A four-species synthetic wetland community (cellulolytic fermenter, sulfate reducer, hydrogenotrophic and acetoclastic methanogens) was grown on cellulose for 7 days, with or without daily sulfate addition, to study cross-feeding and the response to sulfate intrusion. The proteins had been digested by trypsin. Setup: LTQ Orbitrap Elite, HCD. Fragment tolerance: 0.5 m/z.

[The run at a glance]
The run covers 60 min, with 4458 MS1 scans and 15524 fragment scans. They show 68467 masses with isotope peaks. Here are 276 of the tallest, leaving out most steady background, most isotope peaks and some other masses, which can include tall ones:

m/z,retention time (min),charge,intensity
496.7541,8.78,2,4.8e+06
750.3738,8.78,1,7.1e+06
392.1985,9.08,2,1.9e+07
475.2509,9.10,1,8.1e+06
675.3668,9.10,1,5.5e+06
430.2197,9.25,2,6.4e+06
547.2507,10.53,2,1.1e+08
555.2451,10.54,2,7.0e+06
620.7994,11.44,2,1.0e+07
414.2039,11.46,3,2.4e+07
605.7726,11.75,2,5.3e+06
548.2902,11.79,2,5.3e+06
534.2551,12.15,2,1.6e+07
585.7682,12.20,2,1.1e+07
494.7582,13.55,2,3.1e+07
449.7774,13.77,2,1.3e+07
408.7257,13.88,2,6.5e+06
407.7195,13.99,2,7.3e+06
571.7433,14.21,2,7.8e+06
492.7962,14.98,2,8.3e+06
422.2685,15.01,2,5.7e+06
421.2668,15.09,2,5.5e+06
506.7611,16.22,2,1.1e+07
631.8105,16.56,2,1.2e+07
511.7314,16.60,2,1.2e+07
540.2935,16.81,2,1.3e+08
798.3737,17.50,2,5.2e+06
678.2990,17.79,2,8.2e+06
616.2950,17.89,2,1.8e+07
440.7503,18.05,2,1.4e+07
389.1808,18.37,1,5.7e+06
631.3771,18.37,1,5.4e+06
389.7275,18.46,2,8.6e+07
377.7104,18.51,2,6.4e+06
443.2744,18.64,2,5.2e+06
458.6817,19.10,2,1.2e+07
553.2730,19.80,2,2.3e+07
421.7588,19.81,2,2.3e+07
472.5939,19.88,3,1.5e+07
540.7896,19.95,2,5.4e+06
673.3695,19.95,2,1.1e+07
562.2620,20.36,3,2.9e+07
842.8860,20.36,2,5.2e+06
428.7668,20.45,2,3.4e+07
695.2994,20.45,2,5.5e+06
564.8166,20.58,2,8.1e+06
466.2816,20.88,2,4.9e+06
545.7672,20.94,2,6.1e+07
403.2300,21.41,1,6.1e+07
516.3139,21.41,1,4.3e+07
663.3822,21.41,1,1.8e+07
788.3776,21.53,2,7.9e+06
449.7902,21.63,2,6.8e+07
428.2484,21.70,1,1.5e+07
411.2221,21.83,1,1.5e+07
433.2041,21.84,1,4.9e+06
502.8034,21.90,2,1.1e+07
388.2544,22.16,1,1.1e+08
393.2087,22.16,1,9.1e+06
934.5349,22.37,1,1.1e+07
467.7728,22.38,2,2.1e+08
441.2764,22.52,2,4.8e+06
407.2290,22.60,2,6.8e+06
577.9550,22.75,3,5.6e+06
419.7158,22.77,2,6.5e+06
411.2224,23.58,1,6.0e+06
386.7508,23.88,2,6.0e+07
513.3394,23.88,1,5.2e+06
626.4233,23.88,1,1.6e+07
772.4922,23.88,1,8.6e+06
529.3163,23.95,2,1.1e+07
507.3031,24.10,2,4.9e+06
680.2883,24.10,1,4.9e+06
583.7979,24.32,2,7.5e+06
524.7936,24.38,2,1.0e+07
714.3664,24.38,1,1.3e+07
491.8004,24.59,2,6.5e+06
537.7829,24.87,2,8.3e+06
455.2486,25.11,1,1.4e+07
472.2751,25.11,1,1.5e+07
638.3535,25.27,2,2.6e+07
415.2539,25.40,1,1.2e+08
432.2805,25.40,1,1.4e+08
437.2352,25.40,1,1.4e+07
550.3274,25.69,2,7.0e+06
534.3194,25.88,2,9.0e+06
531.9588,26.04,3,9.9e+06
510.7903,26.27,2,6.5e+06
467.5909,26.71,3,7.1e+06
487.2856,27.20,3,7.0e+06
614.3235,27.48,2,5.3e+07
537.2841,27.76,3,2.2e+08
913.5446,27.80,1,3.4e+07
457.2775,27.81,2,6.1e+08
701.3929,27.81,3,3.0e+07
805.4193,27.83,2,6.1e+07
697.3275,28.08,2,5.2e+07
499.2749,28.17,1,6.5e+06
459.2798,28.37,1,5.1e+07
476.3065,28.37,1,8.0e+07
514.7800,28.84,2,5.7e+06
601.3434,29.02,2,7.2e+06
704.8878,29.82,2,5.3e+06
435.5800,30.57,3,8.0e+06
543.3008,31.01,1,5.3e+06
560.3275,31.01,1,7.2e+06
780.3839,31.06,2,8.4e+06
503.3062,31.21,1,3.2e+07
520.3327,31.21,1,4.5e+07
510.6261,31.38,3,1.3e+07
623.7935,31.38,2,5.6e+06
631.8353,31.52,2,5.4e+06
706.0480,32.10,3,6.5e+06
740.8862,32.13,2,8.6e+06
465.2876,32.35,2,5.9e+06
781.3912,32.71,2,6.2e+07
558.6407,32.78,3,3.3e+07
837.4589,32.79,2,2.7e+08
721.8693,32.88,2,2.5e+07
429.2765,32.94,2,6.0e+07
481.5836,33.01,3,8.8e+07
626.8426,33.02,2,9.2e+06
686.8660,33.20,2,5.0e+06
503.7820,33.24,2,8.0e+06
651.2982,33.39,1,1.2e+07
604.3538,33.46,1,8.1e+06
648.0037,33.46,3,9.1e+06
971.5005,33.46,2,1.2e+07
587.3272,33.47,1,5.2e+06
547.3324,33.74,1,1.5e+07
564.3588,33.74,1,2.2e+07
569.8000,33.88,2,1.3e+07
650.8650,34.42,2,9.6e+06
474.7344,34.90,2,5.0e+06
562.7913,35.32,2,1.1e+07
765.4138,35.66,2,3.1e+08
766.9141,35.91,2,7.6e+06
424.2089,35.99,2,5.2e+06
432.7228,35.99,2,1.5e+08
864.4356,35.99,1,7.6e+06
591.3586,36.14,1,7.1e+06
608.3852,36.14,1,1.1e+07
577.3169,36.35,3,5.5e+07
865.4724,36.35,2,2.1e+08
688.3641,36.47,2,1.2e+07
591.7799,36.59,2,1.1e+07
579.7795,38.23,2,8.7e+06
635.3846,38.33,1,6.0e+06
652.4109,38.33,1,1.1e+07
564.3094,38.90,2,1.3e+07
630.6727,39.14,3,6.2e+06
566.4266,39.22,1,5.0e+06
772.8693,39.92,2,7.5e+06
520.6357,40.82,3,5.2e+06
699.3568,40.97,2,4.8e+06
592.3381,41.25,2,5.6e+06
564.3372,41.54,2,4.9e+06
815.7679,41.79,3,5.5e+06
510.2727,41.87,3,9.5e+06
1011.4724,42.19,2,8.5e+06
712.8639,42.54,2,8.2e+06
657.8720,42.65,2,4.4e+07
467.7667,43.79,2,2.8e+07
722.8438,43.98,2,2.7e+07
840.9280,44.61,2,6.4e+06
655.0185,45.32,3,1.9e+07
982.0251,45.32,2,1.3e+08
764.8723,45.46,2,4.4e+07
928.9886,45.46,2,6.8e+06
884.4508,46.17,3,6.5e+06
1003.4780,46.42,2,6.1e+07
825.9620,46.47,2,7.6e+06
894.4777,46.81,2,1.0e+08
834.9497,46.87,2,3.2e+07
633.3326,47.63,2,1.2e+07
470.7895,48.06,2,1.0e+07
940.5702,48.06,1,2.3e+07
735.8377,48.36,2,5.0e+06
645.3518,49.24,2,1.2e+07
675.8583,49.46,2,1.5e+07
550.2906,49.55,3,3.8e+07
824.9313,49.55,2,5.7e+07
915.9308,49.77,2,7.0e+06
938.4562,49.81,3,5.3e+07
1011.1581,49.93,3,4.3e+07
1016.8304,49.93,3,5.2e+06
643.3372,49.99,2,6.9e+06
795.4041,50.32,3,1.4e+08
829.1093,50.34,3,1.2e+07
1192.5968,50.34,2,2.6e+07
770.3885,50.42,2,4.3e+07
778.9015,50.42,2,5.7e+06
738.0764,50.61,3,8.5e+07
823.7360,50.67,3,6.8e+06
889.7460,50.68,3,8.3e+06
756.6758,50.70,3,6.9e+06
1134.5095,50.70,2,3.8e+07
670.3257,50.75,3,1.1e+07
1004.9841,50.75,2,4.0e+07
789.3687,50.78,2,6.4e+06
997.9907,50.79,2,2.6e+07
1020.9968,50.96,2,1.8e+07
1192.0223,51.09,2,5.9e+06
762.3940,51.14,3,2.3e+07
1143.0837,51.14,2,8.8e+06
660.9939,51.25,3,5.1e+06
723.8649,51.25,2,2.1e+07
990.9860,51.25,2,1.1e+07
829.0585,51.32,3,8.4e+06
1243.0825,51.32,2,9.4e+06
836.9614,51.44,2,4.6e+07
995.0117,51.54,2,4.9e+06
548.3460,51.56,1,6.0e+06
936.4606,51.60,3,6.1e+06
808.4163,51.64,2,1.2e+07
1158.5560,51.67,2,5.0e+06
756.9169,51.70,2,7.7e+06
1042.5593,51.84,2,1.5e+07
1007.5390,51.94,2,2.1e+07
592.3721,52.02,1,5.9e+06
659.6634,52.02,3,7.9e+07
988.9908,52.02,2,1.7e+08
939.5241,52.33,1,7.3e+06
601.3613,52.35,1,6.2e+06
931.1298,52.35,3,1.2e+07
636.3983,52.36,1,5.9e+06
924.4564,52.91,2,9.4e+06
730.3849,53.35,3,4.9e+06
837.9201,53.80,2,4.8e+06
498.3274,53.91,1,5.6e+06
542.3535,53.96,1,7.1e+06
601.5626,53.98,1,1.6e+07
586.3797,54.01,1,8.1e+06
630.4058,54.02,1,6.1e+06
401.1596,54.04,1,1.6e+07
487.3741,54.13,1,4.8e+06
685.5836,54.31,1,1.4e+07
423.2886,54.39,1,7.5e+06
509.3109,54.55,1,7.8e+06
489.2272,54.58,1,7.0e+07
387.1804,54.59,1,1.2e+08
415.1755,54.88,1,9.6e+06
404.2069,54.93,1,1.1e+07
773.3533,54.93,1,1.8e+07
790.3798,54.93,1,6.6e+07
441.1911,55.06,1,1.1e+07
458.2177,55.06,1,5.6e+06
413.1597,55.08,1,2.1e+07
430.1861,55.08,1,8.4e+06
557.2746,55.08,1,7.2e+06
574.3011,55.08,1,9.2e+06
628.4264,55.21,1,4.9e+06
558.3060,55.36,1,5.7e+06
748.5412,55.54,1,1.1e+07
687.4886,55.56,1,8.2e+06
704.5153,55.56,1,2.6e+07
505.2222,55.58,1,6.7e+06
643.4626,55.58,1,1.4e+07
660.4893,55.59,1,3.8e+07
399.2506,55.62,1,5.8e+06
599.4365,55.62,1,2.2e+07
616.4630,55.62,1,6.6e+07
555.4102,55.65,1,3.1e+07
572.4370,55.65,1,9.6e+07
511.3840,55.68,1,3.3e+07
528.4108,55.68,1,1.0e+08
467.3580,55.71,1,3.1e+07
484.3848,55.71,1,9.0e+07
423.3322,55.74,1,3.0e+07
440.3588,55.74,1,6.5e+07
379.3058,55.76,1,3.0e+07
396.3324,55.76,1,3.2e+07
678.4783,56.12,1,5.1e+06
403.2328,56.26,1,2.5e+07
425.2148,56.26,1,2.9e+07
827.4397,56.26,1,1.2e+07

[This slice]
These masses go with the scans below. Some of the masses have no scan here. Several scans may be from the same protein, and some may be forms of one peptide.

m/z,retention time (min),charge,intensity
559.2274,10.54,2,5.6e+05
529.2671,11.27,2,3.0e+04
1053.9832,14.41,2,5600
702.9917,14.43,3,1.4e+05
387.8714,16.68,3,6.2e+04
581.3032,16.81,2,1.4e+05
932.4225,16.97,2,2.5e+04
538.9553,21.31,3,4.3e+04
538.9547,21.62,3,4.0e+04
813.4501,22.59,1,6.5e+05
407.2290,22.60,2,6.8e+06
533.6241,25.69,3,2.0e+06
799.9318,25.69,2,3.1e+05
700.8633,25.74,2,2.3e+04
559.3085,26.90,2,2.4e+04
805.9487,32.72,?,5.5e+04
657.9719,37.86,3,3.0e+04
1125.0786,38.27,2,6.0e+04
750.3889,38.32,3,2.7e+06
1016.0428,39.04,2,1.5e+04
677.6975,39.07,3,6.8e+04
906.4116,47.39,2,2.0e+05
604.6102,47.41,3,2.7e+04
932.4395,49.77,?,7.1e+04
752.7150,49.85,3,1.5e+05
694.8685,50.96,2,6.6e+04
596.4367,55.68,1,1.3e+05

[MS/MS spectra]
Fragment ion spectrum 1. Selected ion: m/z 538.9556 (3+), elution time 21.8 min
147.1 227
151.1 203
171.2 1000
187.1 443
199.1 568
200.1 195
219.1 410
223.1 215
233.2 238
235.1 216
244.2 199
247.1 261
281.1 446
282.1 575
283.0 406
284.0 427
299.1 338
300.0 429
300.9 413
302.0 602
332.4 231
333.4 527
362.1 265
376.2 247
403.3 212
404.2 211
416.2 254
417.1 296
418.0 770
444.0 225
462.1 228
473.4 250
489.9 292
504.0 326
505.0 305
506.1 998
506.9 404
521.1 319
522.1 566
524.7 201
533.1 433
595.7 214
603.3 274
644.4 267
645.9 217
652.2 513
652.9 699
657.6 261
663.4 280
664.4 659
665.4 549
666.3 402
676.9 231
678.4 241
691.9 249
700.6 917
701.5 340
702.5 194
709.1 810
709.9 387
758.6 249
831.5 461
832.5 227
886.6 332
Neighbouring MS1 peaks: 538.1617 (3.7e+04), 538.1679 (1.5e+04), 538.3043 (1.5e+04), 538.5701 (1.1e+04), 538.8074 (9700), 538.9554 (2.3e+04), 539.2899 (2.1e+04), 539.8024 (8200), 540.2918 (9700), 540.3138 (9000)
Candidate sequences:
#1 VVLNM(ox)GVGEVKDNPK (confidence 99%)
Protein: Large ribosomal subunit protein uL5 (rplE, B8I7Z1)
Assigned peaks: y(1)+ +K 147.1 | y(2)+ +P 244.2 | y(4)+ +DN 473.4 | y(6)+ +VK 700.6 | y(8)+ +GE 886.6 | y(8)++ 444.0 | y(10)++ +GV 522.1 | y(11)++ +M(ox) 595.7 | y(12)++ +N 652.2 | y(13)++ +L 709.1 | y(14)++ +V 758.6 | y(14)+++ 506.1 | b(2)+ +VV 199.1 | a(2)+ 171.2 | precursor-H2O+++ 533.1 | y(6)+ isotope 701.5

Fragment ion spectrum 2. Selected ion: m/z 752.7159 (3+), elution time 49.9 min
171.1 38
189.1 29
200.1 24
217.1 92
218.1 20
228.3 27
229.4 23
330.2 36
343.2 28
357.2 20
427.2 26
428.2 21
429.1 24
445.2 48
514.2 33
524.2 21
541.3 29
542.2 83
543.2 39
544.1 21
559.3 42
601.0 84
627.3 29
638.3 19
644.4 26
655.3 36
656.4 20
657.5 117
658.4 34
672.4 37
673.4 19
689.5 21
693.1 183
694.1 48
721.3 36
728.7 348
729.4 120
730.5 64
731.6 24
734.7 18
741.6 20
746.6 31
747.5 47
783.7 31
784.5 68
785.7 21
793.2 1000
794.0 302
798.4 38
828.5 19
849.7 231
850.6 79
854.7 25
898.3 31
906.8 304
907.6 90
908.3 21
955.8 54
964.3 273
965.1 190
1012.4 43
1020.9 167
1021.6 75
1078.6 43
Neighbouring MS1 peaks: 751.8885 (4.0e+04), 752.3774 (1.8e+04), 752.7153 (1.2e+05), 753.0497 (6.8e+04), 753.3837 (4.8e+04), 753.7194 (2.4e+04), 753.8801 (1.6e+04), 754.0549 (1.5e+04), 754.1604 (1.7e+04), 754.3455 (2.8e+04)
Candidate sequences:
#1 TDLDNIEAAINQRIQNAGGSR (confidence 99%)
Protein: peptidylprolyl isomerase (Ccel_3089, B8I055)
Assigned peaks: y(7)+ 689.5 | y(11)++ 601.0 | y(12)++ +I 657.5 | y(13)++ +A 693.1 | y(14)++ +A 728.7 | y(15)++ +E 793.2 | y(16)++ +I 849.7 | y(17)++ +N 906.8 | y(18)++ +D 964.3 | y(19)++ +L 1020.9 | b(2)+ +TD 217.1 | b(3)+ +L 330.2 | b(4)+ +D 445.2 | b(5)+ +N 559.3 | b(6)+ +I 672.4 | y(5)-H2O+ 429.1 | b(4)-H2O+ 427.2 | b(5)-H2O+ 541.3 | b(5)-NH3+ 542.2 | b(6)-NH3+ 655.3 | b(6)-NH3+ isotope 656.4 | b(6)+ isotope 673.4

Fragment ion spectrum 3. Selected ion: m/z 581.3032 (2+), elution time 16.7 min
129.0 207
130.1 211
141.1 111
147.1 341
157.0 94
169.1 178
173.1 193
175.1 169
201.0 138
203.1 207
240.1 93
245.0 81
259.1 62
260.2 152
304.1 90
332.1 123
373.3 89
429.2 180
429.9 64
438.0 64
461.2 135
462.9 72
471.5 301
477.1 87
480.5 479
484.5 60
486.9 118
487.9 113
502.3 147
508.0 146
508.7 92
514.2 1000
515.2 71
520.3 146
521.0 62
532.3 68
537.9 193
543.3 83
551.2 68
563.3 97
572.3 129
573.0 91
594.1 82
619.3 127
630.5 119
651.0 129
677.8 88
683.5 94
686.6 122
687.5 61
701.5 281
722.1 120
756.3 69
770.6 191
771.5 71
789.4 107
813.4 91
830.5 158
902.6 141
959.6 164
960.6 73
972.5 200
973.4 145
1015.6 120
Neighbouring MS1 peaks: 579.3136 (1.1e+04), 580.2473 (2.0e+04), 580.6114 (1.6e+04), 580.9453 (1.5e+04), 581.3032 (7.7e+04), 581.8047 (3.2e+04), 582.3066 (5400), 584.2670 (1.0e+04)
Candidate sequences:
#1 SDEEAKELLK (confidence 99%)
Protein: Large ribosomal subunit protein uL5 (rplE, B8I7Z1)
Assigned peaks: y(1)+ +K 147.1 | y(2)+ +L 260.2 | y(3)+ +L 373.3 | y(4)+ +E 502.3 | y(5)+ +K 630.5 | y(6)+ +A 701.5 | y(7)+ +E 830.5 | y(8)+ +E 959.6 | y(8)++ 480.5 | y(9)++ +D 537.9 | b(2)+ +SD 203.1 | b(3)+ +E 332.1 | b(4)+ +E 461.2 | b(5)+ +A 532.3 | b(7)+ +KE 789.4 | b(8)+ +L 902.6 | b(9)+ +L 1015.6 | y(1)-H2O+ 129.0 | y(1)-NH3+ 130.1 | y(4)-H2O+ 484.5 | y(6)-H2O+ 683.5 | y(8)-H2O++ 471.5 | b(5)-H2O+ 514.2 | a(2)+ 175.1 | a(3)+ 304.1 | precursor-H2O++ 572.3 | b(5)-H2O+ isotope 515.2 | y(8)+ isotope 960.6

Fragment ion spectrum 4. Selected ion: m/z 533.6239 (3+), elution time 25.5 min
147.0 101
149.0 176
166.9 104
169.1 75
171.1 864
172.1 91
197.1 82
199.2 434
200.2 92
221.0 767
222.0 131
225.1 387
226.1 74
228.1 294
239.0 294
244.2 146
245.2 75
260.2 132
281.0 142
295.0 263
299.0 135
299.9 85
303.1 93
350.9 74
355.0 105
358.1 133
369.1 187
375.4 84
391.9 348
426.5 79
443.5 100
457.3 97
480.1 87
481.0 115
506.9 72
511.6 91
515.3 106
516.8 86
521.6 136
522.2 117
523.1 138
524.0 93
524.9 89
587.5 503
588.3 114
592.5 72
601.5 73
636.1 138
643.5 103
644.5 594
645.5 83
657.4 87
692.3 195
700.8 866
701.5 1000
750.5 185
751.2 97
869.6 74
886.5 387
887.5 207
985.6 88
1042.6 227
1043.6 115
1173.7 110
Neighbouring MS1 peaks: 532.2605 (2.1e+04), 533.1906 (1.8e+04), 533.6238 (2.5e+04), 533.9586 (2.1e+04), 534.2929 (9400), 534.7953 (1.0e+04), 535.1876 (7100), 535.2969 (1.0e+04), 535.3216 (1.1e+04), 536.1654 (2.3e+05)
Compared with scan 1, the neutral mass is about 16.00 Da lighter. Shared peaks include that scan's b(2)+, y(1)+, y(2)+, y(8)+ and y(10)++. Moved by the same mass, divided by the ion's charge: scan 1's y(11)++ to 587.5, y(12)++ to 644.5, y(13)++ to 700.8, y(14)++ to 750.5.
Candidate sequences:
#1 VVLNMGVGEVKDNPK (confidence 99%)
Protein: Large ribosomal subunit protein uL5 (rplE, B8I7Z1)
Assigned peaks: y(1)+ +K 147.0 | y(2)+ +P 244.2 | y(3)+ +N 358.1 | y(5)+ +KD 601.5 | y(6)++ +V 350.9 | y(8)+ +GE 886.5 | y(9)+ +V 985.6 | y(10)+ +G 1042.6 | y(10)++ 522.2 | y(11)+ +M 1173.7 | y(11)++ 587.5 | y(11)+++ 391.9 | y(12)++ +N 644.5 | y(13)++ +L 700.8 | y(14)++ +V 750.5 | b(2)+ +VV 199.2 | y(8)-NH3+ 869.6 | a(2)+ 171.1 | y(8)+ isotope 887.5 | y(10)+ isotope 1043.6

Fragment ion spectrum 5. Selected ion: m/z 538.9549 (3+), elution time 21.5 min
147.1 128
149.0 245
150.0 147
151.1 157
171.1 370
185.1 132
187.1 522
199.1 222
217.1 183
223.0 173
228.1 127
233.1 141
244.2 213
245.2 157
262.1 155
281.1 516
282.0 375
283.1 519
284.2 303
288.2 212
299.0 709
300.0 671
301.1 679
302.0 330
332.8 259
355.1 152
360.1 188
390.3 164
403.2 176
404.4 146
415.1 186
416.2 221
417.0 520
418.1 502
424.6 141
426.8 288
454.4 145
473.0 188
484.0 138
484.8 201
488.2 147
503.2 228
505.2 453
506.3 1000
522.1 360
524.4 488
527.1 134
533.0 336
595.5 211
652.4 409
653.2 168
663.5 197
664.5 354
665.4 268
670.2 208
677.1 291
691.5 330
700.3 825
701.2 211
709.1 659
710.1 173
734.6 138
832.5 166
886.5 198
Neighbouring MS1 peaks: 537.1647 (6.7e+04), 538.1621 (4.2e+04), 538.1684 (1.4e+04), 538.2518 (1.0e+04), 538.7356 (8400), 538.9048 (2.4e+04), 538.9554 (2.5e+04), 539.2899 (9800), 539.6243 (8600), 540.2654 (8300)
The same precursor as scan 1 and at about the same time. The peaks in common include scan 1's y(2)+, y(6)+, y(8)+, y(10)++, y(11)++, y(12)++, y(13)++ and y(14)+++.
Candidate sequences:
#1 VVLNM(ox)GVGEVKDNPK (confidence 99%)
Protein: Large ribosomal subunit protein uL5 (rplE, B8I7Z1)
Assigned peaks: y(1)+ +K 147.1 | y(2)+ +P 244.2 | y(6)+ 700.3 | y(7)++ +E 415.1 | y(8)+ +G 886.5 | y(10)++ +GV 522.1 | y(11)++ +M(ox) 595.5 | y(12)++ +N 652.4 | y(13)++ +L 709.1 | y(14)+++ +V 506.3 | b(2)+ +VV 199.1 | a(2)+ 171.1 | precursor-H2O+++ 533.0 | y(6)+ isotope 701.2

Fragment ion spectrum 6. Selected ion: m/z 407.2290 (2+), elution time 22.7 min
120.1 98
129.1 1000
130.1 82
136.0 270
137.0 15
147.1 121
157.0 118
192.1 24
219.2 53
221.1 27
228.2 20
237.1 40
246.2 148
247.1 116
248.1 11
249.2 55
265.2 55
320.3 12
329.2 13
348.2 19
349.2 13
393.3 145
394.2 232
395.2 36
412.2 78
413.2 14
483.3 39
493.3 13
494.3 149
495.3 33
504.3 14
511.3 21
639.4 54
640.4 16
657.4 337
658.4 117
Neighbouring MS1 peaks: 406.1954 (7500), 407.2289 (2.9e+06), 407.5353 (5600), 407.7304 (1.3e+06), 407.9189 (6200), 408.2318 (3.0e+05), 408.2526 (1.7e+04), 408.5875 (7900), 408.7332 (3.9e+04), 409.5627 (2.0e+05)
Candidate sequences:
#1 GVYTFVK (confidence 99%)
Protein: peptidylprolyl isomerase (Ccel_3089, B8I055)
Assigned peaks: y(1)+ +K 147.1 | y(2)+ +V 246.2 | y(3)+ +F 393.3 | y(4)+ +T 494.3 | y(5)+ +Y 657.4 | b(2)+ +GV 157.0 | a(2)+ 129.1 | immonium F 120.1 | immonium Y 136.0 | y(4)+ isotope 495.3 | y(5)+ isotope 658.4

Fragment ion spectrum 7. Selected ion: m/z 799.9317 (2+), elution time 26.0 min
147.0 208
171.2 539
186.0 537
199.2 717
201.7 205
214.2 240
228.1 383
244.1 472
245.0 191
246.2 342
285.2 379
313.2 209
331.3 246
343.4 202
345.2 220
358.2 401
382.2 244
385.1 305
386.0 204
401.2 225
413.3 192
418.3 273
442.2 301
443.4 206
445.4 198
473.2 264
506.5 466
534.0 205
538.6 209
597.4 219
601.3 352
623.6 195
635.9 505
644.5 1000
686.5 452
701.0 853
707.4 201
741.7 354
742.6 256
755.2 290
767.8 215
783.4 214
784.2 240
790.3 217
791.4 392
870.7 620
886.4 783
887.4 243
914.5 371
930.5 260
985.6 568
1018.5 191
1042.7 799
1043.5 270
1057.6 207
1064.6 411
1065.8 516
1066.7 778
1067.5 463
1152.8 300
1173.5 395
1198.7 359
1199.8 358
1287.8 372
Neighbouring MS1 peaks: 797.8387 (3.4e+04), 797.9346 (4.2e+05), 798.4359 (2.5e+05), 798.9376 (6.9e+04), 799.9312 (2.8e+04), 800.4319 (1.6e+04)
The same neutral mass as scan 4, in a different charge state and at about the same time. Shared peaks include that scan's y(3)+, y(5)+, y(8)+, y(9)+, y(10)+, y(11)+, y(12)++ and y(13)++.
Candidate sequences:
#1 VVLNMGVGEVKDNPK (confidence 99%)
Protein: Large ribosomal subunit protein uL5 (rplE, B8I7Z1)
Assigned peaks: y(1)+ +K 147.0 | y(2)+ +P 244.1 | y(3)+ +N 358.2 | y(4)+ +D 473.2 | y(5)+ +K 601.3 | y(8)+ +GEV 886.4 | y(9)+ +V 985.6 | y(10)+ +G 1042.7 | y(11)+ +M 1173.5 | y(12)+ +N 1287.8 | y(12)++ 644.5 | y(13)++ +L 701.0 | b(2)+ +VV 199.2 | b(6)-NH3+ 597.4 | a(2)+ 171.2 | y(8)+ isotope 887.4 | y(10)+ isotope 1043.5

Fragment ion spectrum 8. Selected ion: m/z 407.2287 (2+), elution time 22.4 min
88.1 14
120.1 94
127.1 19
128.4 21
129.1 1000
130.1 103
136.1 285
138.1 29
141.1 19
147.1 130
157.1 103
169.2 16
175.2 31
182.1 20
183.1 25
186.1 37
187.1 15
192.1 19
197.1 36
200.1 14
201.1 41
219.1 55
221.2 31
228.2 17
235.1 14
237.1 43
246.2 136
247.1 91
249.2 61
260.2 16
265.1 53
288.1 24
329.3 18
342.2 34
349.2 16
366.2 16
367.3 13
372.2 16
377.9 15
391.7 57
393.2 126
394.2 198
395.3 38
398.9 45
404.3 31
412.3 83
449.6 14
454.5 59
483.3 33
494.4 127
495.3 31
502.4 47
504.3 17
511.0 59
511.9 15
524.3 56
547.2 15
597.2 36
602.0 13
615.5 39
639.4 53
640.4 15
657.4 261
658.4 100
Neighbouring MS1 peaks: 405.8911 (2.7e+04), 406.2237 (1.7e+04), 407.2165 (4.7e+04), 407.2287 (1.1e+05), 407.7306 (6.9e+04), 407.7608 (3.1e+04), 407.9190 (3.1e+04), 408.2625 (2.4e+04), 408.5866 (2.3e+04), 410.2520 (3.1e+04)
Same precursor as scan 6 and at about the same time. Shared peaks include scan 6's b(2)+, y(1)+, y(2)+, y(3)+, y(4)+ and y(5)+.
Candidate sequences:
#1 GVYTFVK (confidence 95%)
Protein: peptidylprolyl isomerase (Ccel_3089, B8I055)
Assigned peaks: y(1)+ +K 147.1 | y(2)+ +V 246.2 | y(3)+ +F 393.2 | y(4)+ +T 494.4 | y(5)+ +Y 657.4 | b(2)+ +GV 157.1 | a(2)+ 129.1 | immonium F 120.1 | immonium Y 136.1 | y(4)+ isotope 495.3 | y(5)+ isotope 658.4

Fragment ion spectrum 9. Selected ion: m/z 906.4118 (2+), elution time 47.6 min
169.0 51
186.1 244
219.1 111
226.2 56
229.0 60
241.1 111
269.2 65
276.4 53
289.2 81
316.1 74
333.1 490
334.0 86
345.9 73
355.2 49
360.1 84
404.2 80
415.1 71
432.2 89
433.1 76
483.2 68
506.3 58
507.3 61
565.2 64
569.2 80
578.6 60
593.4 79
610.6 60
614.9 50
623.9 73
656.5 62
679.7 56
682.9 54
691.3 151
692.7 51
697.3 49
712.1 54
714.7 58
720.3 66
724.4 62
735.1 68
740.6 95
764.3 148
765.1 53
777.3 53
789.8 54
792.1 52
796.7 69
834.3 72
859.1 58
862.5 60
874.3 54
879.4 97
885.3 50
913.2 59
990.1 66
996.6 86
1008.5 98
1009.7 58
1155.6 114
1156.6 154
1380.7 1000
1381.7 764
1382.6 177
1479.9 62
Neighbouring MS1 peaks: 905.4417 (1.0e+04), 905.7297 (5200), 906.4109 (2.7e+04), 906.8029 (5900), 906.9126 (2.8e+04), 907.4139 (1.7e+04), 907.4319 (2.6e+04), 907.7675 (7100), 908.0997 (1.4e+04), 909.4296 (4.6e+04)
Candidate sequences:
#1 GQM(ox)VPQFEDWAFANR (confidence 99%)
Protein: peptidylprolyl isomerase (Ccel_3089, B8I055)
Assigned peaks: y(2)+ +NR 289.2 | y(3)+ +A 360.1 | y(4)+ +F 507.3 | y(6)+ +WA 764.3 | y(7)+ +D 879.4 | y(8)+ +E 1008.5 | y(9)+ +F 1155.6 | y(11)+ +PQ 1380.7 | y(12)++ +V 740.6 | b(2)+ +GQ 186.1 | b(3)+ +M(ox) 333.1 | b(4)+ +V 432.2 | y(7)-NH3+ 862.5 | y(9)-H2O++ 569.2 | b(2)-NH3+ 169.0 | b(3)-NH3+ 316.1 | b(4)-NH3+ 415.1 | a(4)+ 404.2 | y(11)+ isotope 1381.7

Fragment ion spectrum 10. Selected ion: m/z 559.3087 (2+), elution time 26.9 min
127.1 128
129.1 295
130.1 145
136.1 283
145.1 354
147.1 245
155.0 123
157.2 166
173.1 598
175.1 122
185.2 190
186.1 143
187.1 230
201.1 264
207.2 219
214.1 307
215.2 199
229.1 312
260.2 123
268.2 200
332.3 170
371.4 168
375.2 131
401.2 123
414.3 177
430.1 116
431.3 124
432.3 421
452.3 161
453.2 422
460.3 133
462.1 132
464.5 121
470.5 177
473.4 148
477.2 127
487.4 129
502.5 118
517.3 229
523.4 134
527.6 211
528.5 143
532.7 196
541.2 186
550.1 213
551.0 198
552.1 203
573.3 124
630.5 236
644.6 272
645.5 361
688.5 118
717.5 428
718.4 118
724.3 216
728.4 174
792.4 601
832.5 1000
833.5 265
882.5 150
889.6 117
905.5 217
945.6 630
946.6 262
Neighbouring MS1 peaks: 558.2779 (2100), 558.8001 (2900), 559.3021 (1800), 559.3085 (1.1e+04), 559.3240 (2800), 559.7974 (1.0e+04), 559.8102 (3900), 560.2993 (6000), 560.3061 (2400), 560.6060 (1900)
Candidate sequences:
#1 ATLDSIQEIK (confidence 99%)
Protein: peptidylprolyl isomerase (Ccel_3089, B8I055)
Assigned peaks: y(1)+ +K 147.1 | y(2)+ +I 260.2 | y(4)+ +QE 517.3 | y(5)+ +I 630.5 | y(6)+ +S 717.5 | y(7)+ +D 832.5 | y(8)+ +L 945.6 | y(8)++ 473.4 | b(2)+ +AT 173.1 | b(4)+ +LD 401.2 | b(3)-H2O+ 268.2 | a(2)+ 145.1 | y(6)+ isotope 718.4 | y(7)+ isotope 833.5 | y(8)+ isotope 946.6

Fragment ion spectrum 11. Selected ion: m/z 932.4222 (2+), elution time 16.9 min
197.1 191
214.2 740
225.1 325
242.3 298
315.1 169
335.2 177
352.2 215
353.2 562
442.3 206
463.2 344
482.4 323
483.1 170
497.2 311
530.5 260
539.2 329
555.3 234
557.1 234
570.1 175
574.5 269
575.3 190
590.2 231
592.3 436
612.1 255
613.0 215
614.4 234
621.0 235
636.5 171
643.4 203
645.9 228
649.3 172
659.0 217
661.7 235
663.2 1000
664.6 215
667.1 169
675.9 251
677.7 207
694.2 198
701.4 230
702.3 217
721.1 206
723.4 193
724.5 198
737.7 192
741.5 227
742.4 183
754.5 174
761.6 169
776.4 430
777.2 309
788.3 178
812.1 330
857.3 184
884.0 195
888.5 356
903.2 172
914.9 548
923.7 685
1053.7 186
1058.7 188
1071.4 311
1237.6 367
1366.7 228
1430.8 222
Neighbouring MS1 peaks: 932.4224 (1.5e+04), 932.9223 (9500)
Candidate sequences:
#1 QIQEGADM(ox)QALAEKNSD (confidence 99%)
Protein: peptidylprolyl isomerase (Ccel_3089, B8I055)
Assigned peaks: y(3)+ +NSD 335.2 | y(4)+ +K 463.2 | y(5)+ +E 592.3 | y(6)+ +A 663.2 | y(7)+ +L 776.4 | y(11)+ 1237.6 | y(15)++ 812.1 | b(2)+ +QI 242.3 | b(7)+ 742.4 | b(2)-NH3+ 225.1 | b(3)-H2O+ 352.2 | b(3)-NH3+ 353.2 | b(5)-NH3+ 539.2 | b(10)-NH3+ 1071.4 | a(2)+ 214.2 | precursor-H2O++ 923.7

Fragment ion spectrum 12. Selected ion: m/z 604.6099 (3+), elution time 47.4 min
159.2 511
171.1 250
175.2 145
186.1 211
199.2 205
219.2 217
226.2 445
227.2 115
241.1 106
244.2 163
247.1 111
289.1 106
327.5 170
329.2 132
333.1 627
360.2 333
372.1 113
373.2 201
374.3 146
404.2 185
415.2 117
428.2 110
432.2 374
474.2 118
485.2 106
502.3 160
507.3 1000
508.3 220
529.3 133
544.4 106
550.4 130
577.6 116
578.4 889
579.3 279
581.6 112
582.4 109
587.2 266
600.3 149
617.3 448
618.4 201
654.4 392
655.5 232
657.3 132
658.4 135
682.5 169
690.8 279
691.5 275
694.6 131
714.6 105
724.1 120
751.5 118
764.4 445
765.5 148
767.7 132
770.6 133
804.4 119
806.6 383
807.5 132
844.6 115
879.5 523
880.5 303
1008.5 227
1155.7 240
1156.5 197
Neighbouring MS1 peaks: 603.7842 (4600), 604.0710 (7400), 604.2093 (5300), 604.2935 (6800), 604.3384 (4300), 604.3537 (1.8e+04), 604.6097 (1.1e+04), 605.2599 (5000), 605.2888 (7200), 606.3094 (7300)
Same neutral mass as scan 9, in a different charge state and at about the same time. Recurring here: that scan's b(4)+, y(2)+, y(3)+, y(4)+, y(6)+, y(7)+, y(8)+ and y(9)+.
Candidate sequences:
#1 GQM(ox)VPQFEDWAFANR (confidence 99%)
Protein: peptidylprolyl isomerase (Ccel_3089, B8I055)
Assigned peaks: y(1)+ +R 175.2 | y(2)+ +N 289.1 | y(3)+ +A 360.2 | y(4)+ +F 507.3 | y(5)+ +A 578.4 | y(6)+ +W 764.4 | y(7)+ +D 879.5 | y(8)+ +E 1008.5 | y(9)+ +F 1155.7 | y(11)++ +PQ 690.8 | b(2)+ +GQ 186.1 | b(3)+ +M(ox) 333.1 | b(4)+ +V 432.2 | b(5)+ +P 529.3 | b(6)+ +Q 657.3 | b(7)+ +F 804.4 | b(4)-NH3+ 415.2 | immonium W 159.2 | y(4)+ isotope 508.3 | y(5)+ isotope 579.3 | y(6)+ isotope 765.5 | y(7)+ isotope 880.5 | y(9)+ isotope 1156.5

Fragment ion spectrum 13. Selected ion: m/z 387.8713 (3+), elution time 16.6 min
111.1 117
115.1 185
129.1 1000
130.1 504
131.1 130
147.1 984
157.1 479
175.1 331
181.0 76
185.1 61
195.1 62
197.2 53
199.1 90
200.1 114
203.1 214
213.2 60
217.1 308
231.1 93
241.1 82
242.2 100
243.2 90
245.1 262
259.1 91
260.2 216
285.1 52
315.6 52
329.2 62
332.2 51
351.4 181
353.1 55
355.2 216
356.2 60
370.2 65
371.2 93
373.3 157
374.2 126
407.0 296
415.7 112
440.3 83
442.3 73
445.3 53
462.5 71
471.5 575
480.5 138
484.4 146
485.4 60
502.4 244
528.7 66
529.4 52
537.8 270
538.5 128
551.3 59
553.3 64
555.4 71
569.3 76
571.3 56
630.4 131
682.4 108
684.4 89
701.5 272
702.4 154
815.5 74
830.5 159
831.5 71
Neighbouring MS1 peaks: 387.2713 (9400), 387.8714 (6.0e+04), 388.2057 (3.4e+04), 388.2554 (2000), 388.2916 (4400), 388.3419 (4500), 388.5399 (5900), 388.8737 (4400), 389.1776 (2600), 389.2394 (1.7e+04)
The same neutral mass as scan 3, in a different charge state and at about the same time. The peaks in common include that scan's y(2)+, y(3)+, y(4)+, y(5)+, y(6)+, y(7)+, y(8)++ and y(9)++.
Candidate sequences:
#1 SDEEAKELLK (confidence 99%)
Protein: Large ribosomal subunit protein uL5 (rplE, B8I7Z1)
Assigned peaks: y(1)+ +K 147.1 | y(2)+ +L 260.2 | y(3)+ +L 373.3 | y(4)+ +E 502.4 | y(5)+ +K 630.4 | y(6)+ +A 701.5 | y(6)++ 351.4 | y(7)+ +E 830.5 | y(7)++ 415.7 | y(8)++ +E 480.5 | y(9)++ +D 537.8 | b(2)+ +SD 203.1 | b(3)+ +E 332.2 | y(1)-H2O+ 129.1 | y(2)-H2O+ 242.2 | y(4)-H2O+ 484.4 | y(7)-H2O++ 407.0 | y(8)-H2O++ 471.5 | b(2)-H2O+ 185.1 | a(2)+ 175.1 | y(6)+ isotope 702.4 | y(7)+ isotope 831.5

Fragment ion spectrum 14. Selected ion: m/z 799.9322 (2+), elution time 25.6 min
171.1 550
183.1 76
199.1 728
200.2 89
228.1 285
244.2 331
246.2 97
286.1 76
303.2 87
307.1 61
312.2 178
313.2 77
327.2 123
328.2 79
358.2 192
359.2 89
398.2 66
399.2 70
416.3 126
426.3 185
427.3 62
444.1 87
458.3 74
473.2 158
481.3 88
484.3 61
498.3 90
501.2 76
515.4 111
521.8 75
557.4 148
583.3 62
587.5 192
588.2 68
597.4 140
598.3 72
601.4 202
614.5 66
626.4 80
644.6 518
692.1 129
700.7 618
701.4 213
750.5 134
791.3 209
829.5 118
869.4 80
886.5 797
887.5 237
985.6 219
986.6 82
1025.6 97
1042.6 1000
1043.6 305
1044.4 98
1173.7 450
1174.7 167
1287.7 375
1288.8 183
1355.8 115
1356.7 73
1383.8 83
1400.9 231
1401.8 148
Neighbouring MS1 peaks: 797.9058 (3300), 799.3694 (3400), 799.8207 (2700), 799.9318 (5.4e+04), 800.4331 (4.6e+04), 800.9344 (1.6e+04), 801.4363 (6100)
Same neutral mass as scan 4, at another charge and at about the same time. The peaks in common include scan 4's y(9)+, y(10)+, y(10)++, y(11)+, y(11)++, y(12)++, y(13)++ and y(14)++.
Candidate sequences:
#1 VVLNMGVGEVKDNPK (confidence 99%)
Protein: Large ribosomal subunit protein uL5 (rplE, B8I7Z1)
Assigned peaks: y(2)+ +PK 244.2 | y(3)+ +N 358.2 | y(4)+ +D 473.2 | y(5)+ +K 601.4 | y(7)+ +EV 829.5 | y(8)+ +G 886.5 | y(8)++ 444.1 | y(9)+ +V 985.6 | y(10)+ +G 1042.6 | y(10)++ 521.8 | y(11)+ +M 1173.7 | y(11)++ 587.5 | y(12)+ +N 1287.7 | y(12)++ 644.6 | y(13)+ +L 1400.9 | y(13)++ 700.7 | y(14)++ +V 750.5 | b(2)+ +VV 199.1 | b(3)+ +L 312.2 | b(4)+ +N 426.3 | b(5)+ +M 557.4 | b(6)+ +G 614.5 | b(13)+ 1355.8 | y(5)-H2O+ 583.3 | y(8)-NH3+ 869.4 | y(9)-H2O++ 484.3 | y(10)-NH3+ 1025.6 | y(13)-NH3+ 1383.8 | y(13)-H2O++ 692.1 | b(6)-NH3+ 597.4 | a(2)+ 171.1 | a(4)+ 398.2 | precursor-H2O++ 791.3 | b(4)+ isotope 427.3 | b(6)-NH3+ isotope 598.3 | y(8)+ isotope 887.5 | y(9)+ isotope 986.6 | y(10)+ isotope 1043.6 | y(11)+ isotope 1174.7 | y(12)+ isotope 1288.8 | b(13)+ isotope 1356.7 | y(13)+ isotope 1401.8

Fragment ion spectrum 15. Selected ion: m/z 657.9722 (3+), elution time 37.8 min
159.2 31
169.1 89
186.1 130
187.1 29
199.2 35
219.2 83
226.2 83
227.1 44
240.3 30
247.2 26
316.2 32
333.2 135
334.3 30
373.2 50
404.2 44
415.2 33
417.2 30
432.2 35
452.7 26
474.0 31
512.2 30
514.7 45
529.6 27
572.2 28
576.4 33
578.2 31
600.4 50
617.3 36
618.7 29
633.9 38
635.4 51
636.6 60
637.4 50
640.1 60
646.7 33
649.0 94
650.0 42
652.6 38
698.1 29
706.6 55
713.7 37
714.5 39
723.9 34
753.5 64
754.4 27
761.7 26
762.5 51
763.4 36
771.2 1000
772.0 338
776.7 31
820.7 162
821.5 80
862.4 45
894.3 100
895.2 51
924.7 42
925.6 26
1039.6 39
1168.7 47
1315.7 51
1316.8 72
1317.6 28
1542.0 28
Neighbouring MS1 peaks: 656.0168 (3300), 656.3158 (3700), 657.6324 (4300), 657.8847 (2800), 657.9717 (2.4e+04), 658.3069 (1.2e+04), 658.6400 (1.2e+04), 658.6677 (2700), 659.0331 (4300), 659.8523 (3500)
Relative to scan 9, this peptide measures about 160.09 Da heavier. Recurring here: scan 9's b(2)+, b(3)+ and b(4)+. Moved by the same mass, divided by the ion's charge: that scan's y(7)+ to 1039.6 (y(8)+ here), y(8)+ to 1168.7 (y(9)+ here), y(9)+ to 1315.7 (y(10)+ here), y(12)++ to 820.7 (y(13)++ here).
Candidate sequences:
#1 GQM(ox)VPQFEDW(diox)AFANRK (confidence 90%)
Protein: peptidylprolyl isomerase (Ccel_3089, B8I055)
Assigned peaks: y(3)+ +NRK 417.2 | y(5)+ +FA 635.4 | y(8)+ +DW(diox)A 1039.6 | y(9)+ +E 1168.7 | y(10)+ +F 1315.7 | y(12)++ +PQ 771.2 | y(13)++ +V 820.7 | y(14)++ +M(ox) 894.3 | b(2)+ +GQ 186.1 | b(3)+ +M(ox) 333.2 | b(4)+ +V 432.2 | b(10)++ 633.9 | b(2)-NH3+ 169.1 | b(3)-NH3+ 316.2 | b(4)-NH3+ 415.2

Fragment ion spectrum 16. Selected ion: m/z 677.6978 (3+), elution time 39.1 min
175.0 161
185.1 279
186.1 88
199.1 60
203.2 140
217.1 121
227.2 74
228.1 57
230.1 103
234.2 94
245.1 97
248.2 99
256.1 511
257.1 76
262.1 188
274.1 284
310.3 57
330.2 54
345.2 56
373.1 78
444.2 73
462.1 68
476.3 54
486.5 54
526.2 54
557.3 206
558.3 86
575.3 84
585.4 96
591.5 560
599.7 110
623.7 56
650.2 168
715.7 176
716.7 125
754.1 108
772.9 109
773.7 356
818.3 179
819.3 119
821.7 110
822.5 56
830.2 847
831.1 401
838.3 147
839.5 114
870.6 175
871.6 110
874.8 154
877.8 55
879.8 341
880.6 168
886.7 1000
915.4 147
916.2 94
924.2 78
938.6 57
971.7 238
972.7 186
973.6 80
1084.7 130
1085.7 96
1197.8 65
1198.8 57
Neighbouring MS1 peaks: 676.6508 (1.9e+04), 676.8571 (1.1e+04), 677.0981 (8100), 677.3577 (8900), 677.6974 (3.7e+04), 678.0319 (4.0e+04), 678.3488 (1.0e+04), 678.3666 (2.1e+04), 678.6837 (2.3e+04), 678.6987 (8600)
Candidate sequences:
#1 DSAVNDMTLITGQKPIVTK (confidence 99%)
Protein: Large ribosomal subunit protein uL5 (rplE, B8I7Z1)
Assigned peaks: y(2)+ +TK 248.2 | y(5)+ +PIV 557.3 | y(8)+ +GQK 870.6 | y(9)+ +T 971.7 | y(9)++ 486.5 | y(10)+ +I 1084.7 | y(11)+ +L 1197.8 | y(11)++ 599.7 | y(12)++ +T 650.2 | y(13)++ +M 715.7 | y(14)++ +D 772.9 | y(15)++ +N 830.2 | y(16)++ +V 879.8 | y(17)++ +A 915.4 | b(2)+ +DS 203.2 | b(3)+ +A 274.1 | b(4)+ +V 373.1 | y(3)-NH3+ 330.2 | b(2)-H2O+ 185.1 | b(3)-H2O+ 256.1 | a(4)+ 345.2 | y(5)+ isotope 558.3 | y(8)+ isotope 871.6 | y(9)+ isotope 972.7 | y(10)+ isotope 1085.7 | y(11)+ isotope 1198.8

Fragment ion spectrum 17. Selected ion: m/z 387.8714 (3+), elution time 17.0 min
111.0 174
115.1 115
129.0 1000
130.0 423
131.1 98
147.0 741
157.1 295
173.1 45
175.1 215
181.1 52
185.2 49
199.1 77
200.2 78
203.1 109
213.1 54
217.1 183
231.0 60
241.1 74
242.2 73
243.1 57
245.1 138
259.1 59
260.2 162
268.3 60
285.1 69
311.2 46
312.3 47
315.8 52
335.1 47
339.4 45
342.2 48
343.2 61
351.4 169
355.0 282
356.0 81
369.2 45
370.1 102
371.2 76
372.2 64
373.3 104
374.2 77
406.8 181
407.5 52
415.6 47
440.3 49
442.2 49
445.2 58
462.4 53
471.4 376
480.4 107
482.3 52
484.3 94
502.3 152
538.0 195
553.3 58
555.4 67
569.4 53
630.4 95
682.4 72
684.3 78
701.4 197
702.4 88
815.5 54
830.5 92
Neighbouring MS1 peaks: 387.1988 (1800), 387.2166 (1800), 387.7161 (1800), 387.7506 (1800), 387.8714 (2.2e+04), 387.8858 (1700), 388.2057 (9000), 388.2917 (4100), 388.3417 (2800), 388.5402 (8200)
The same precursor as scan 13 and at about the same time. The peaks in common include scan 13's y(3)+, y(4)+, y(5)+, y(6)+, y(6)++, y(7)+, y(8)++ and y(9)++.
Candidate sequences:
#1 SDEEAKELLK (confidence 99%)
Protein: Large ribosomal subunit protein uL5 (rplE, B8I7Z1)
Assigned peaks: y(1)+ +K 147.0 | y(2)+ +L 260.2 | y(3)+ +L 373.3 | y(4)+ +E 502.3 | y(5)+ +K 630.4 | y(5)++ 315.8 | y(6)+ +A 701.4 | y(6)++ 351.4 | y(7)+ +E 830.5 | y(8)++ +E 480.4 | y(9)++ +D 538.0 | b(2)+ +SD 203.1 | y(1)-H2O+ 129.0 | y(4)-H2O+ 484.3 | y(7)-H2O++ 406.8 | y(8)-H2O++ 471.4 | a(2)+ 175.1 | y(6)+ isotope 702.4

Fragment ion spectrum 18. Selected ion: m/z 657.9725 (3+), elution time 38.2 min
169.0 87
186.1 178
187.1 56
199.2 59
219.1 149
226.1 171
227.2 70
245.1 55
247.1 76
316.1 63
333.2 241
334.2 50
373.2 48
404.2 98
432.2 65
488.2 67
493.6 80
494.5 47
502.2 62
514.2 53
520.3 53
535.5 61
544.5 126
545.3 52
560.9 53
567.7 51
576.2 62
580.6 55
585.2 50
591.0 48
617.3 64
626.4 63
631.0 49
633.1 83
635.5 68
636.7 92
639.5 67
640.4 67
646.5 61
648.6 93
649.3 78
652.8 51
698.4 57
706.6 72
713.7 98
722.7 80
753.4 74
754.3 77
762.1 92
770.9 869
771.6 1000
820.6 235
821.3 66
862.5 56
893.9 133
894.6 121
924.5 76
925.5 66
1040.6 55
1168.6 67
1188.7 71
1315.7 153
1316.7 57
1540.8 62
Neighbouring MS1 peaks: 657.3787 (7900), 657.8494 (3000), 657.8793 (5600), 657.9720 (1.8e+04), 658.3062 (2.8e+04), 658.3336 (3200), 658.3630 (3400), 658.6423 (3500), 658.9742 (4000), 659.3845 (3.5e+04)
The same precursor as scan 15 and at about the same time. Recurring here: that scan's b(3)+, b(4)+, y(5)+, y(9)+, y(10)+, y(12)++, y(13)++ and y(14)++.
Candidate sequences:
#1 GQM(ox)VPQFEDW(diox)AFANRK (confidence 90%)
Protein: peptidylprolyl isomerase (Ccel_3089, B8I055)
Assigned peaks: y(4)+ 488.2 | y(5)+ +F 635.5 | y(6)+ +A 706.6 | y(7)+ +W(diox) 924.5 | y(8)++ +D 520.3 | y(9)+ +E 1168.6 | y(10)+ +F 1315.7 | y(12)+ +PQ 1540.8 | y(12)++ 770.9 | y(13)++ +V 820.6 | y(14)++ +M(ox) 893.9 | b(2)+ +GQ 186.1 | b(3)+ +M(ox) 333.2 | b(4)+ +V 432.2 | y(12)-H2O++ 762.1 | b(2)-NH3+ 169.0 | b(3)-NH3+ 316.1 | a(4)+ 404.2 | y(11)-H2O++ or y(11)-NH3++ 713.7 | y(10)+ isotope 1316.7

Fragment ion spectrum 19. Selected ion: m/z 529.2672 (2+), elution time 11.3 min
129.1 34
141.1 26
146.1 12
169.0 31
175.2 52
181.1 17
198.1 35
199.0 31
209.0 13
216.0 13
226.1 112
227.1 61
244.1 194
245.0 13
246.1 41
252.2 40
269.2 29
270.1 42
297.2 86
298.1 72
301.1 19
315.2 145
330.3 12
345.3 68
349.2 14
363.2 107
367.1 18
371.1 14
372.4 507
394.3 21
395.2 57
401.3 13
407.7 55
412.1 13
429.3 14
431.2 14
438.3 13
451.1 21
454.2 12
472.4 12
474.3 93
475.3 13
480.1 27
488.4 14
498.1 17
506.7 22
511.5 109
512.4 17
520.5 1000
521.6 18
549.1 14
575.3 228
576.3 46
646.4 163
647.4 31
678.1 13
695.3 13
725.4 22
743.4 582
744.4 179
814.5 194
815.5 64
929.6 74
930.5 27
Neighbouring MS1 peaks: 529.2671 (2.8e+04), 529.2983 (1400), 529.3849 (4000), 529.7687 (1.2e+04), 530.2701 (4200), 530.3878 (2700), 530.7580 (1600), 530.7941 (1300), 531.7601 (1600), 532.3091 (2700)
Candidate sequences:
#1 QDAPATEVAR (confidence 99%)
Protein: Conserved domain protein (DVU_0354, Q72F60, Nitratidesulfovibrio vulgaris)
Assigned peaks: y(1)+ +R 175.2 | y(2)+ +A 246.1 | y(3)+ +V 345.3 | y(4)+ +E 474.3 | y(5)+ +T 575.3 | y(6)+ +A 646.4 | y(7)+ +P 743.4 | y(7)++ 372.4 | y(8)+ +A 814.5 | y(8)++ 407.7 | y(9)+ +D 929.6 | b(2)+ +QD 244.1 | b(3)+ +A 315.2 | y(7)-H2O+ 725.4 | y(7)-H2O++ 363.2 | b(2)-H2O+ 226.1 | b(3)-H2O+ 297.2 | b(4)-H2O+ 394.3 | b(4)-NH3+ 395.2 | precursor-H2O++ 520.5 | y(4)+ isotope 475.3 | y(5)+ isotope 576.3 | y(6)+ isotope 647.4 | y(7)+ isotope 744.4 | y(8)+ isotope 815.5 | y(9)+ isotope 930.5

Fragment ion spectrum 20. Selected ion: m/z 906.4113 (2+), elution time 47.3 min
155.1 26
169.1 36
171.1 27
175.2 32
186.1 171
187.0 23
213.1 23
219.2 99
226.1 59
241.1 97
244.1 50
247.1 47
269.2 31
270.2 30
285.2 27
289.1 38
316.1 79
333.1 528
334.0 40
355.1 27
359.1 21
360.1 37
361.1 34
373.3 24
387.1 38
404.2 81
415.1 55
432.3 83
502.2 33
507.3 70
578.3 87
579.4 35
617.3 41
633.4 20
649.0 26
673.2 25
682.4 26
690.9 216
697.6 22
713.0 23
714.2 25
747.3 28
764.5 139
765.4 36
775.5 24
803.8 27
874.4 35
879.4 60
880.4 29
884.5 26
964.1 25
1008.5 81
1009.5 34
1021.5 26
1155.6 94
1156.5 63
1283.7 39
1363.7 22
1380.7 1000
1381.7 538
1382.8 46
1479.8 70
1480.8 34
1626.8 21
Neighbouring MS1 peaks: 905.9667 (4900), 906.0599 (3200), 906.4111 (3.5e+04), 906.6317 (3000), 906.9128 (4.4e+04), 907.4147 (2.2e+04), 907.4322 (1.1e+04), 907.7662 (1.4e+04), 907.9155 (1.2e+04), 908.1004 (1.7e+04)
Same neutral mass as scan 12, at another charge and at about the same time. Recurring here: that scan's y(3)+, y(4)+, y(5)+, y(6)+, y(7)+, y(8)+, y(9)+ and y(11)++.
Candidate sequences:
#1 GQM(ox)VPQFEDWAFANR (confidence 99%)
Protein: peptidylprolyl isomerase (Ccel_3089, B8I055)
Assigned peaks: y(1)+ +R 175.2 | y(2)+ +N 289.1 | y(3)+ +A 360.1 | y(4)+ +F 507.3 | y(5)+ +A 578.3 | y(6)+ +W 764.5 | y(7)+ +D 879.4 | y(8)+ +E 1008.5 | y(9)+ +F 1155.6 | y(10)+ +Q 1283.7 | y(11)+ +P 1380.7 | y(11)++ 690.9 | y(12)+ +V 1479.8 | y(13)+ +M(ox) 1626.8 | b(2)+ +GQ 186.1 | b(3)+ +M(ox) 333.1 | b(4)+ +V 432.3 | y(6)-NH3+ 747.3 | y(11)-NH3+ 1363.7 | b(2)-NH3+ 169.1 | b(3)-NH3+ 316.1 | b(4)-NH3+ 415.1 | a(4)+ 404.2 | y(5)+ isotope 579.4 | y(6)+ isotope 765.4 | y(7)+ isotope 880.4 | y(8)+ isotope 1009.5 | y(9)+ isotope 1156.5 | y(11)+ isotope 1381.7 | y(12)+ isotope 1480.8

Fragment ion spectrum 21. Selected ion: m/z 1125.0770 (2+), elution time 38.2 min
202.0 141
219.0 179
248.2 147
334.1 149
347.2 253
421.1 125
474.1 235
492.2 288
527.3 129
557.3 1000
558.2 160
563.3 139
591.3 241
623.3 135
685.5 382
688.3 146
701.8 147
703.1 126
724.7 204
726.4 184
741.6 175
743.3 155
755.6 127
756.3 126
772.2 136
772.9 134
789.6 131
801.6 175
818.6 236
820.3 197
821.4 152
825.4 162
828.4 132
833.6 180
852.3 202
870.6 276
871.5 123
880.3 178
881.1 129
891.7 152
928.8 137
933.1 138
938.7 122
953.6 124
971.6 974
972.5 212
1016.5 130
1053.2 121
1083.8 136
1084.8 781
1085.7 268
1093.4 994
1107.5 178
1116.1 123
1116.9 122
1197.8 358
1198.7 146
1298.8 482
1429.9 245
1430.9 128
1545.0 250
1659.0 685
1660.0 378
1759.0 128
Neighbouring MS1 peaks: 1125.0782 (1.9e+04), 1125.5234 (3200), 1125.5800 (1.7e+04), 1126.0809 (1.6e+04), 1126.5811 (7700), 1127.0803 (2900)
Relative to scan 16, this peptide measures about 218.07 Da heavier. The peaks in common include that scan's y(2)+, y(5)+, y(8)+, y(9)+, y(10)+, y(11)+ and y(14)++. Shifted by that mass: scan 16's b(2)+ to 421.1 (b(4)+ here), b(3)+ to 492.2 (b(5)+ here), b(4)+ to 591.3 (b(6)+ here).
Candidate sequences:
#1 AM(ox)DSAVNDMTLITGQKPIVTK (confidence 99%)
Protein: Large ribosomal subunit protein uL5 (rplE, B8I7Z1)
Assigned peaks: y(2)+ +TK 248.2 | y(3)+ +V 347.2 | y(5)+ +PI 557.3 | y(6)+ +K 685.5 | y(8)+ +GQ 870.6 | y(9)+ +T 971.6 | y(10)+ +I 1084.8 | y(11)+ +L 1197.8 | y(12)+ +T 1298.8 | y(13)+ +M 1429.9 | y(14)+ +D 1545.0 | y(14)++ 772.9 | y(15)+ +N 1659.0 | b(2)+ +AM(ox) 219.0 | b(3)+ +D 334.1 | b(4)+ +S 421.1 | b(5)+ +A 492.2 | b(6)+ +V 591.3 | b(8)+ +ND 820.3 | y(9)-H2O+ 953.6 | b(5)-H2O+ 474.1 | b(7)-NH3+ 688.3 | a(6)+ 563.3 | precursor-H2O++ 1116.1 | y(5)+ isotope 558.2 | y(8)+ isotope 871.5 | y(9)+ isotope 972.5 | y(10)+ isotope 1085.7 | y(11)+ isotope 1198.7 | y(13)+ isotope 1430.9 | y(15)+ isotope 1660.0

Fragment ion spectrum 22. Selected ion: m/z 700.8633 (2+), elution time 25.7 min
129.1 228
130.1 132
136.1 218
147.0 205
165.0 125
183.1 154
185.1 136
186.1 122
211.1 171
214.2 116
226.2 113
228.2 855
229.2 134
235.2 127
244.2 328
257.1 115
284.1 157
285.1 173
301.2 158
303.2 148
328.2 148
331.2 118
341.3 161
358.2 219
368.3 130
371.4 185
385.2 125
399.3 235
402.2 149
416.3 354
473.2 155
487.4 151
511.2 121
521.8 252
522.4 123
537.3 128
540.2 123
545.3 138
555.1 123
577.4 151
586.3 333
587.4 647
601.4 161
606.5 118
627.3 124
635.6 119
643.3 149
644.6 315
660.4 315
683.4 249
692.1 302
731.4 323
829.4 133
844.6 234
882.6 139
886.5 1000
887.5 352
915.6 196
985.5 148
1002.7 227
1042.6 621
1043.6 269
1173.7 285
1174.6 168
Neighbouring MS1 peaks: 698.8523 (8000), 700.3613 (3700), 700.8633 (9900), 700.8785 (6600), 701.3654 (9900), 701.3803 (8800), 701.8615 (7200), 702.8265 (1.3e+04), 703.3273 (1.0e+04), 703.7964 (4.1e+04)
Relative to scan 7, the neutral mass is about 198.14 Da lighter. Shared peaks include scan 7's y(3)+, y(4)+, y(5)+, y(8)+, y(9)+, y(10)+, y(11)+ and y(12)++.
Candidate sequences:
#1 LNMGVGEVKDNPK (confidence 99%)
Protein: Large ribosomal subunit protein uL5 (rplE, B8I7Z1)
Assigned peaks: y(1)+ +K 147.0 | y(2)+ +P 244.2 | y(3)+ +N 358.2 | y(4)+ +D 473.2 | y(5)+ +K 601.4 | y(7)+ +EV 829.4 | y(8)+ +G 886.5 | y(9)+ +V 985.5 | y(10)+ +G 1042.6 | y(11)+ +M 1173.7 | y(11)++ 587.4 | y(12)++ +N 644.6 | b(2)+ +LN 228.2 | b(4)+ +MG 416.3 | y(1)-H2O+ 129.1 | y(2)-H2O+ 226.2 | b(2)-NH3+ 211.1 | b(4)-NH3+ 399.3 | a(3)+ 331.2 | a(5)+ 487.4 | y(3)-NH3+ or b(3)-H2O+ 341.3 | y(6)-NH3+ or b(7)-H2O+ 683.4 | precursor-H2O++ 692.1 | y(8)+ isotope 887.5 | y(11)+ isotope 1174.6

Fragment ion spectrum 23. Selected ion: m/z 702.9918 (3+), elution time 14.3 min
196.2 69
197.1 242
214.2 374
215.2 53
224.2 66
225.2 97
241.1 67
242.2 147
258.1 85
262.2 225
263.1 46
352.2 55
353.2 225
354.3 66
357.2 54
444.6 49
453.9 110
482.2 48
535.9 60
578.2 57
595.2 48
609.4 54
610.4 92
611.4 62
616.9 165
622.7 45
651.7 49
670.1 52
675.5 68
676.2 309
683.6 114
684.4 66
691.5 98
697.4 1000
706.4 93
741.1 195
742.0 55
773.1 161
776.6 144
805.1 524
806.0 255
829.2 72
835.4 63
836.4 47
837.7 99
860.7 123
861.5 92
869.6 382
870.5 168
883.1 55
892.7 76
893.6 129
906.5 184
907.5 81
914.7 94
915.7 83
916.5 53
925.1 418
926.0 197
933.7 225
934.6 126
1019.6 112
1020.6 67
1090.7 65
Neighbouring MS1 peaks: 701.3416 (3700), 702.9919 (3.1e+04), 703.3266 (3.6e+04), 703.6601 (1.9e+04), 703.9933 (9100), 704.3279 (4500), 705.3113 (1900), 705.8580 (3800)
Relative to scan 11, this peptide measures about 243.12 Da heavier. The peaks in common include that scan's b(2)+. Shifted by that mass: that scan's y(3)+ to 578.2 (y(5)+ here), y(4)+ to 706.4 (y(6)+ here), y(5)+ to 835.4 (y(7)+ here), y(6)+ to 906.5 (y(8)+ here), y(7)+ to 1019.6 (y(9)+ here).
Candidate sequences:
#1 QIQEGADM(ox)QALAEKNSDDK (confidence 99%)
Protein: peptidylprolyl isomerase (Ccel_3089, B8I055)
Assigned peaks: y(2)+ +DK 262.2 | y(5)+ +NSD 578.2 | y(6)+ +K 706.4 | y(7)+ +E 835.4 | y(8)+ +A 906.5 | y(8)++ 453.9 | y(9)+ +L 1019.6 | y(10)+ +A 1090.7 | y(12)++ +M(ox)Q 683.6 | y(13)++ +D 741.1 | y(14)++ +A 776.6 | y(15)++ +G 805.1 | y(16)++ +E 869.6 | y(17)++ +Q 933.7 | b(2)+ +QI 242.2 | b(2)-H2O+ 224.2 | b(2)-NH3+ 225.2 | b(3)-H2O+ 352.2 | b(3)-NH3+ 353.2 | b(4)-NH3+ 482.2 | b(10)-H2O++ 535.9 | b(17)-H2O++ 914.7 | a(2)+ 214.2 | precursor-H2O+++ 697.4 | b(3)-NH3+ isotope 354.3 | y(8)+ isotope 907.5 | y(9)+ isotope 1020.6

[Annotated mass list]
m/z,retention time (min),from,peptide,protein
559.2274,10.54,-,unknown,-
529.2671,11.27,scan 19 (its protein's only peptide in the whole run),QDAPATEVAR,Conserved domain protein (Q72F60) (rests on one peptide)
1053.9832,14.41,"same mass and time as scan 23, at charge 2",QIQEGADM(ox)QALAEKNSDDK,peptidylprolyl isomerase (B8I055)
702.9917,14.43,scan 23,QIQEGADM(ox)QALAEKNSDDK,peptidylprolyl isomerase (B8I055)
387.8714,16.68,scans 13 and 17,SDEEAKELLK,rplE
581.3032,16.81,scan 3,SDEEAKELLK,rplE
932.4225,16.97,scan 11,QIQEGADM(ox)QALAEKNSD,peptidylprolyl isomerase (B8I055)
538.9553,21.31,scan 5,VVLNM(ox)GVGEVKDNPK,rplE
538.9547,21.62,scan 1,VVLNM(ox)GVGEVKDNPK,rplE
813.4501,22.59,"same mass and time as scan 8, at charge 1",GVYTFVK,peptidylprolyl isomerase (B8I055)
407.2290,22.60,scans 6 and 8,GVYTFVK,peptidylprolyl isomerase (B8I055)
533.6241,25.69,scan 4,VVLNMGVGEVKDNPK,rplE
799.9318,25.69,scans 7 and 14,VVLNMGVGEVKDNPK,rplE
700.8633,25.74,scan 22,LNMGVGEVKDNPK,rplE
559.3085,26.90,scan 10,ATLDSIQEIK,peptidylprolyl isomerase (B8I055)
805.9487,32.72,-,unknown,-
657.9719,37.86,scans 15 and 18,GQM(ox)VPQFEDW(diox)AFANRK,peptidylprolyl isomerase (B8I055)
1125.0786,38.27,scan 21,AM(ox)DSAVNDMTLITGQKPIVTK,rplE
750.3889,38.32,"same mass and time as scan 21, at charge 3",AM(ox)DSAVNDMTLITGQKPIVTK,rplE
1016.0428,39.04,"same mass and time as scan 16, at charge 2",DSAVNDMTLITGQKPIVTK,rplE
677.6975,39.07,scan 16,DSAVNDMTLITGQKPIVTK,rplE
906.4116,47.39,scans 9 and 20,GQM(ox)VPQFEDWAFANR,peptidylprolyl isomerase (B8I055)
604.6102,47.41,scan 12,GQM(ox)VPQFEDWAFANR,peptidylprolyl isomerase (B8I055)
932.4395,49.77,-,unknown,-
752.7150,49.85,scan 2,TDLDNIEAAINQRIQNAGGSR,peptidylprolyl isomerase (B8I055)
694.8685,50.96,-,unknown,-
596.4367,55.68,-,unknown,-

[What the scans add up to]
- Scans 1, 3, 4, 5, 7, 13, 14, 16, 17, 21 and 22: 5 peptides of Large ribosomal subunit protein uL5 (rplE, B8I7Z1). These scans cover residues 34-69 and 162-171 of its 180 residues.
- Scans 2, 6, 8, 9, 10, 11, 12, 15, 18, 20 and 23: 7 peptides of peptidylprolyl isomerase (Ccel_3089, B8I055). These scans cover residues 96-105, 121-141, 237-255 and 265-287 of its 363 residues.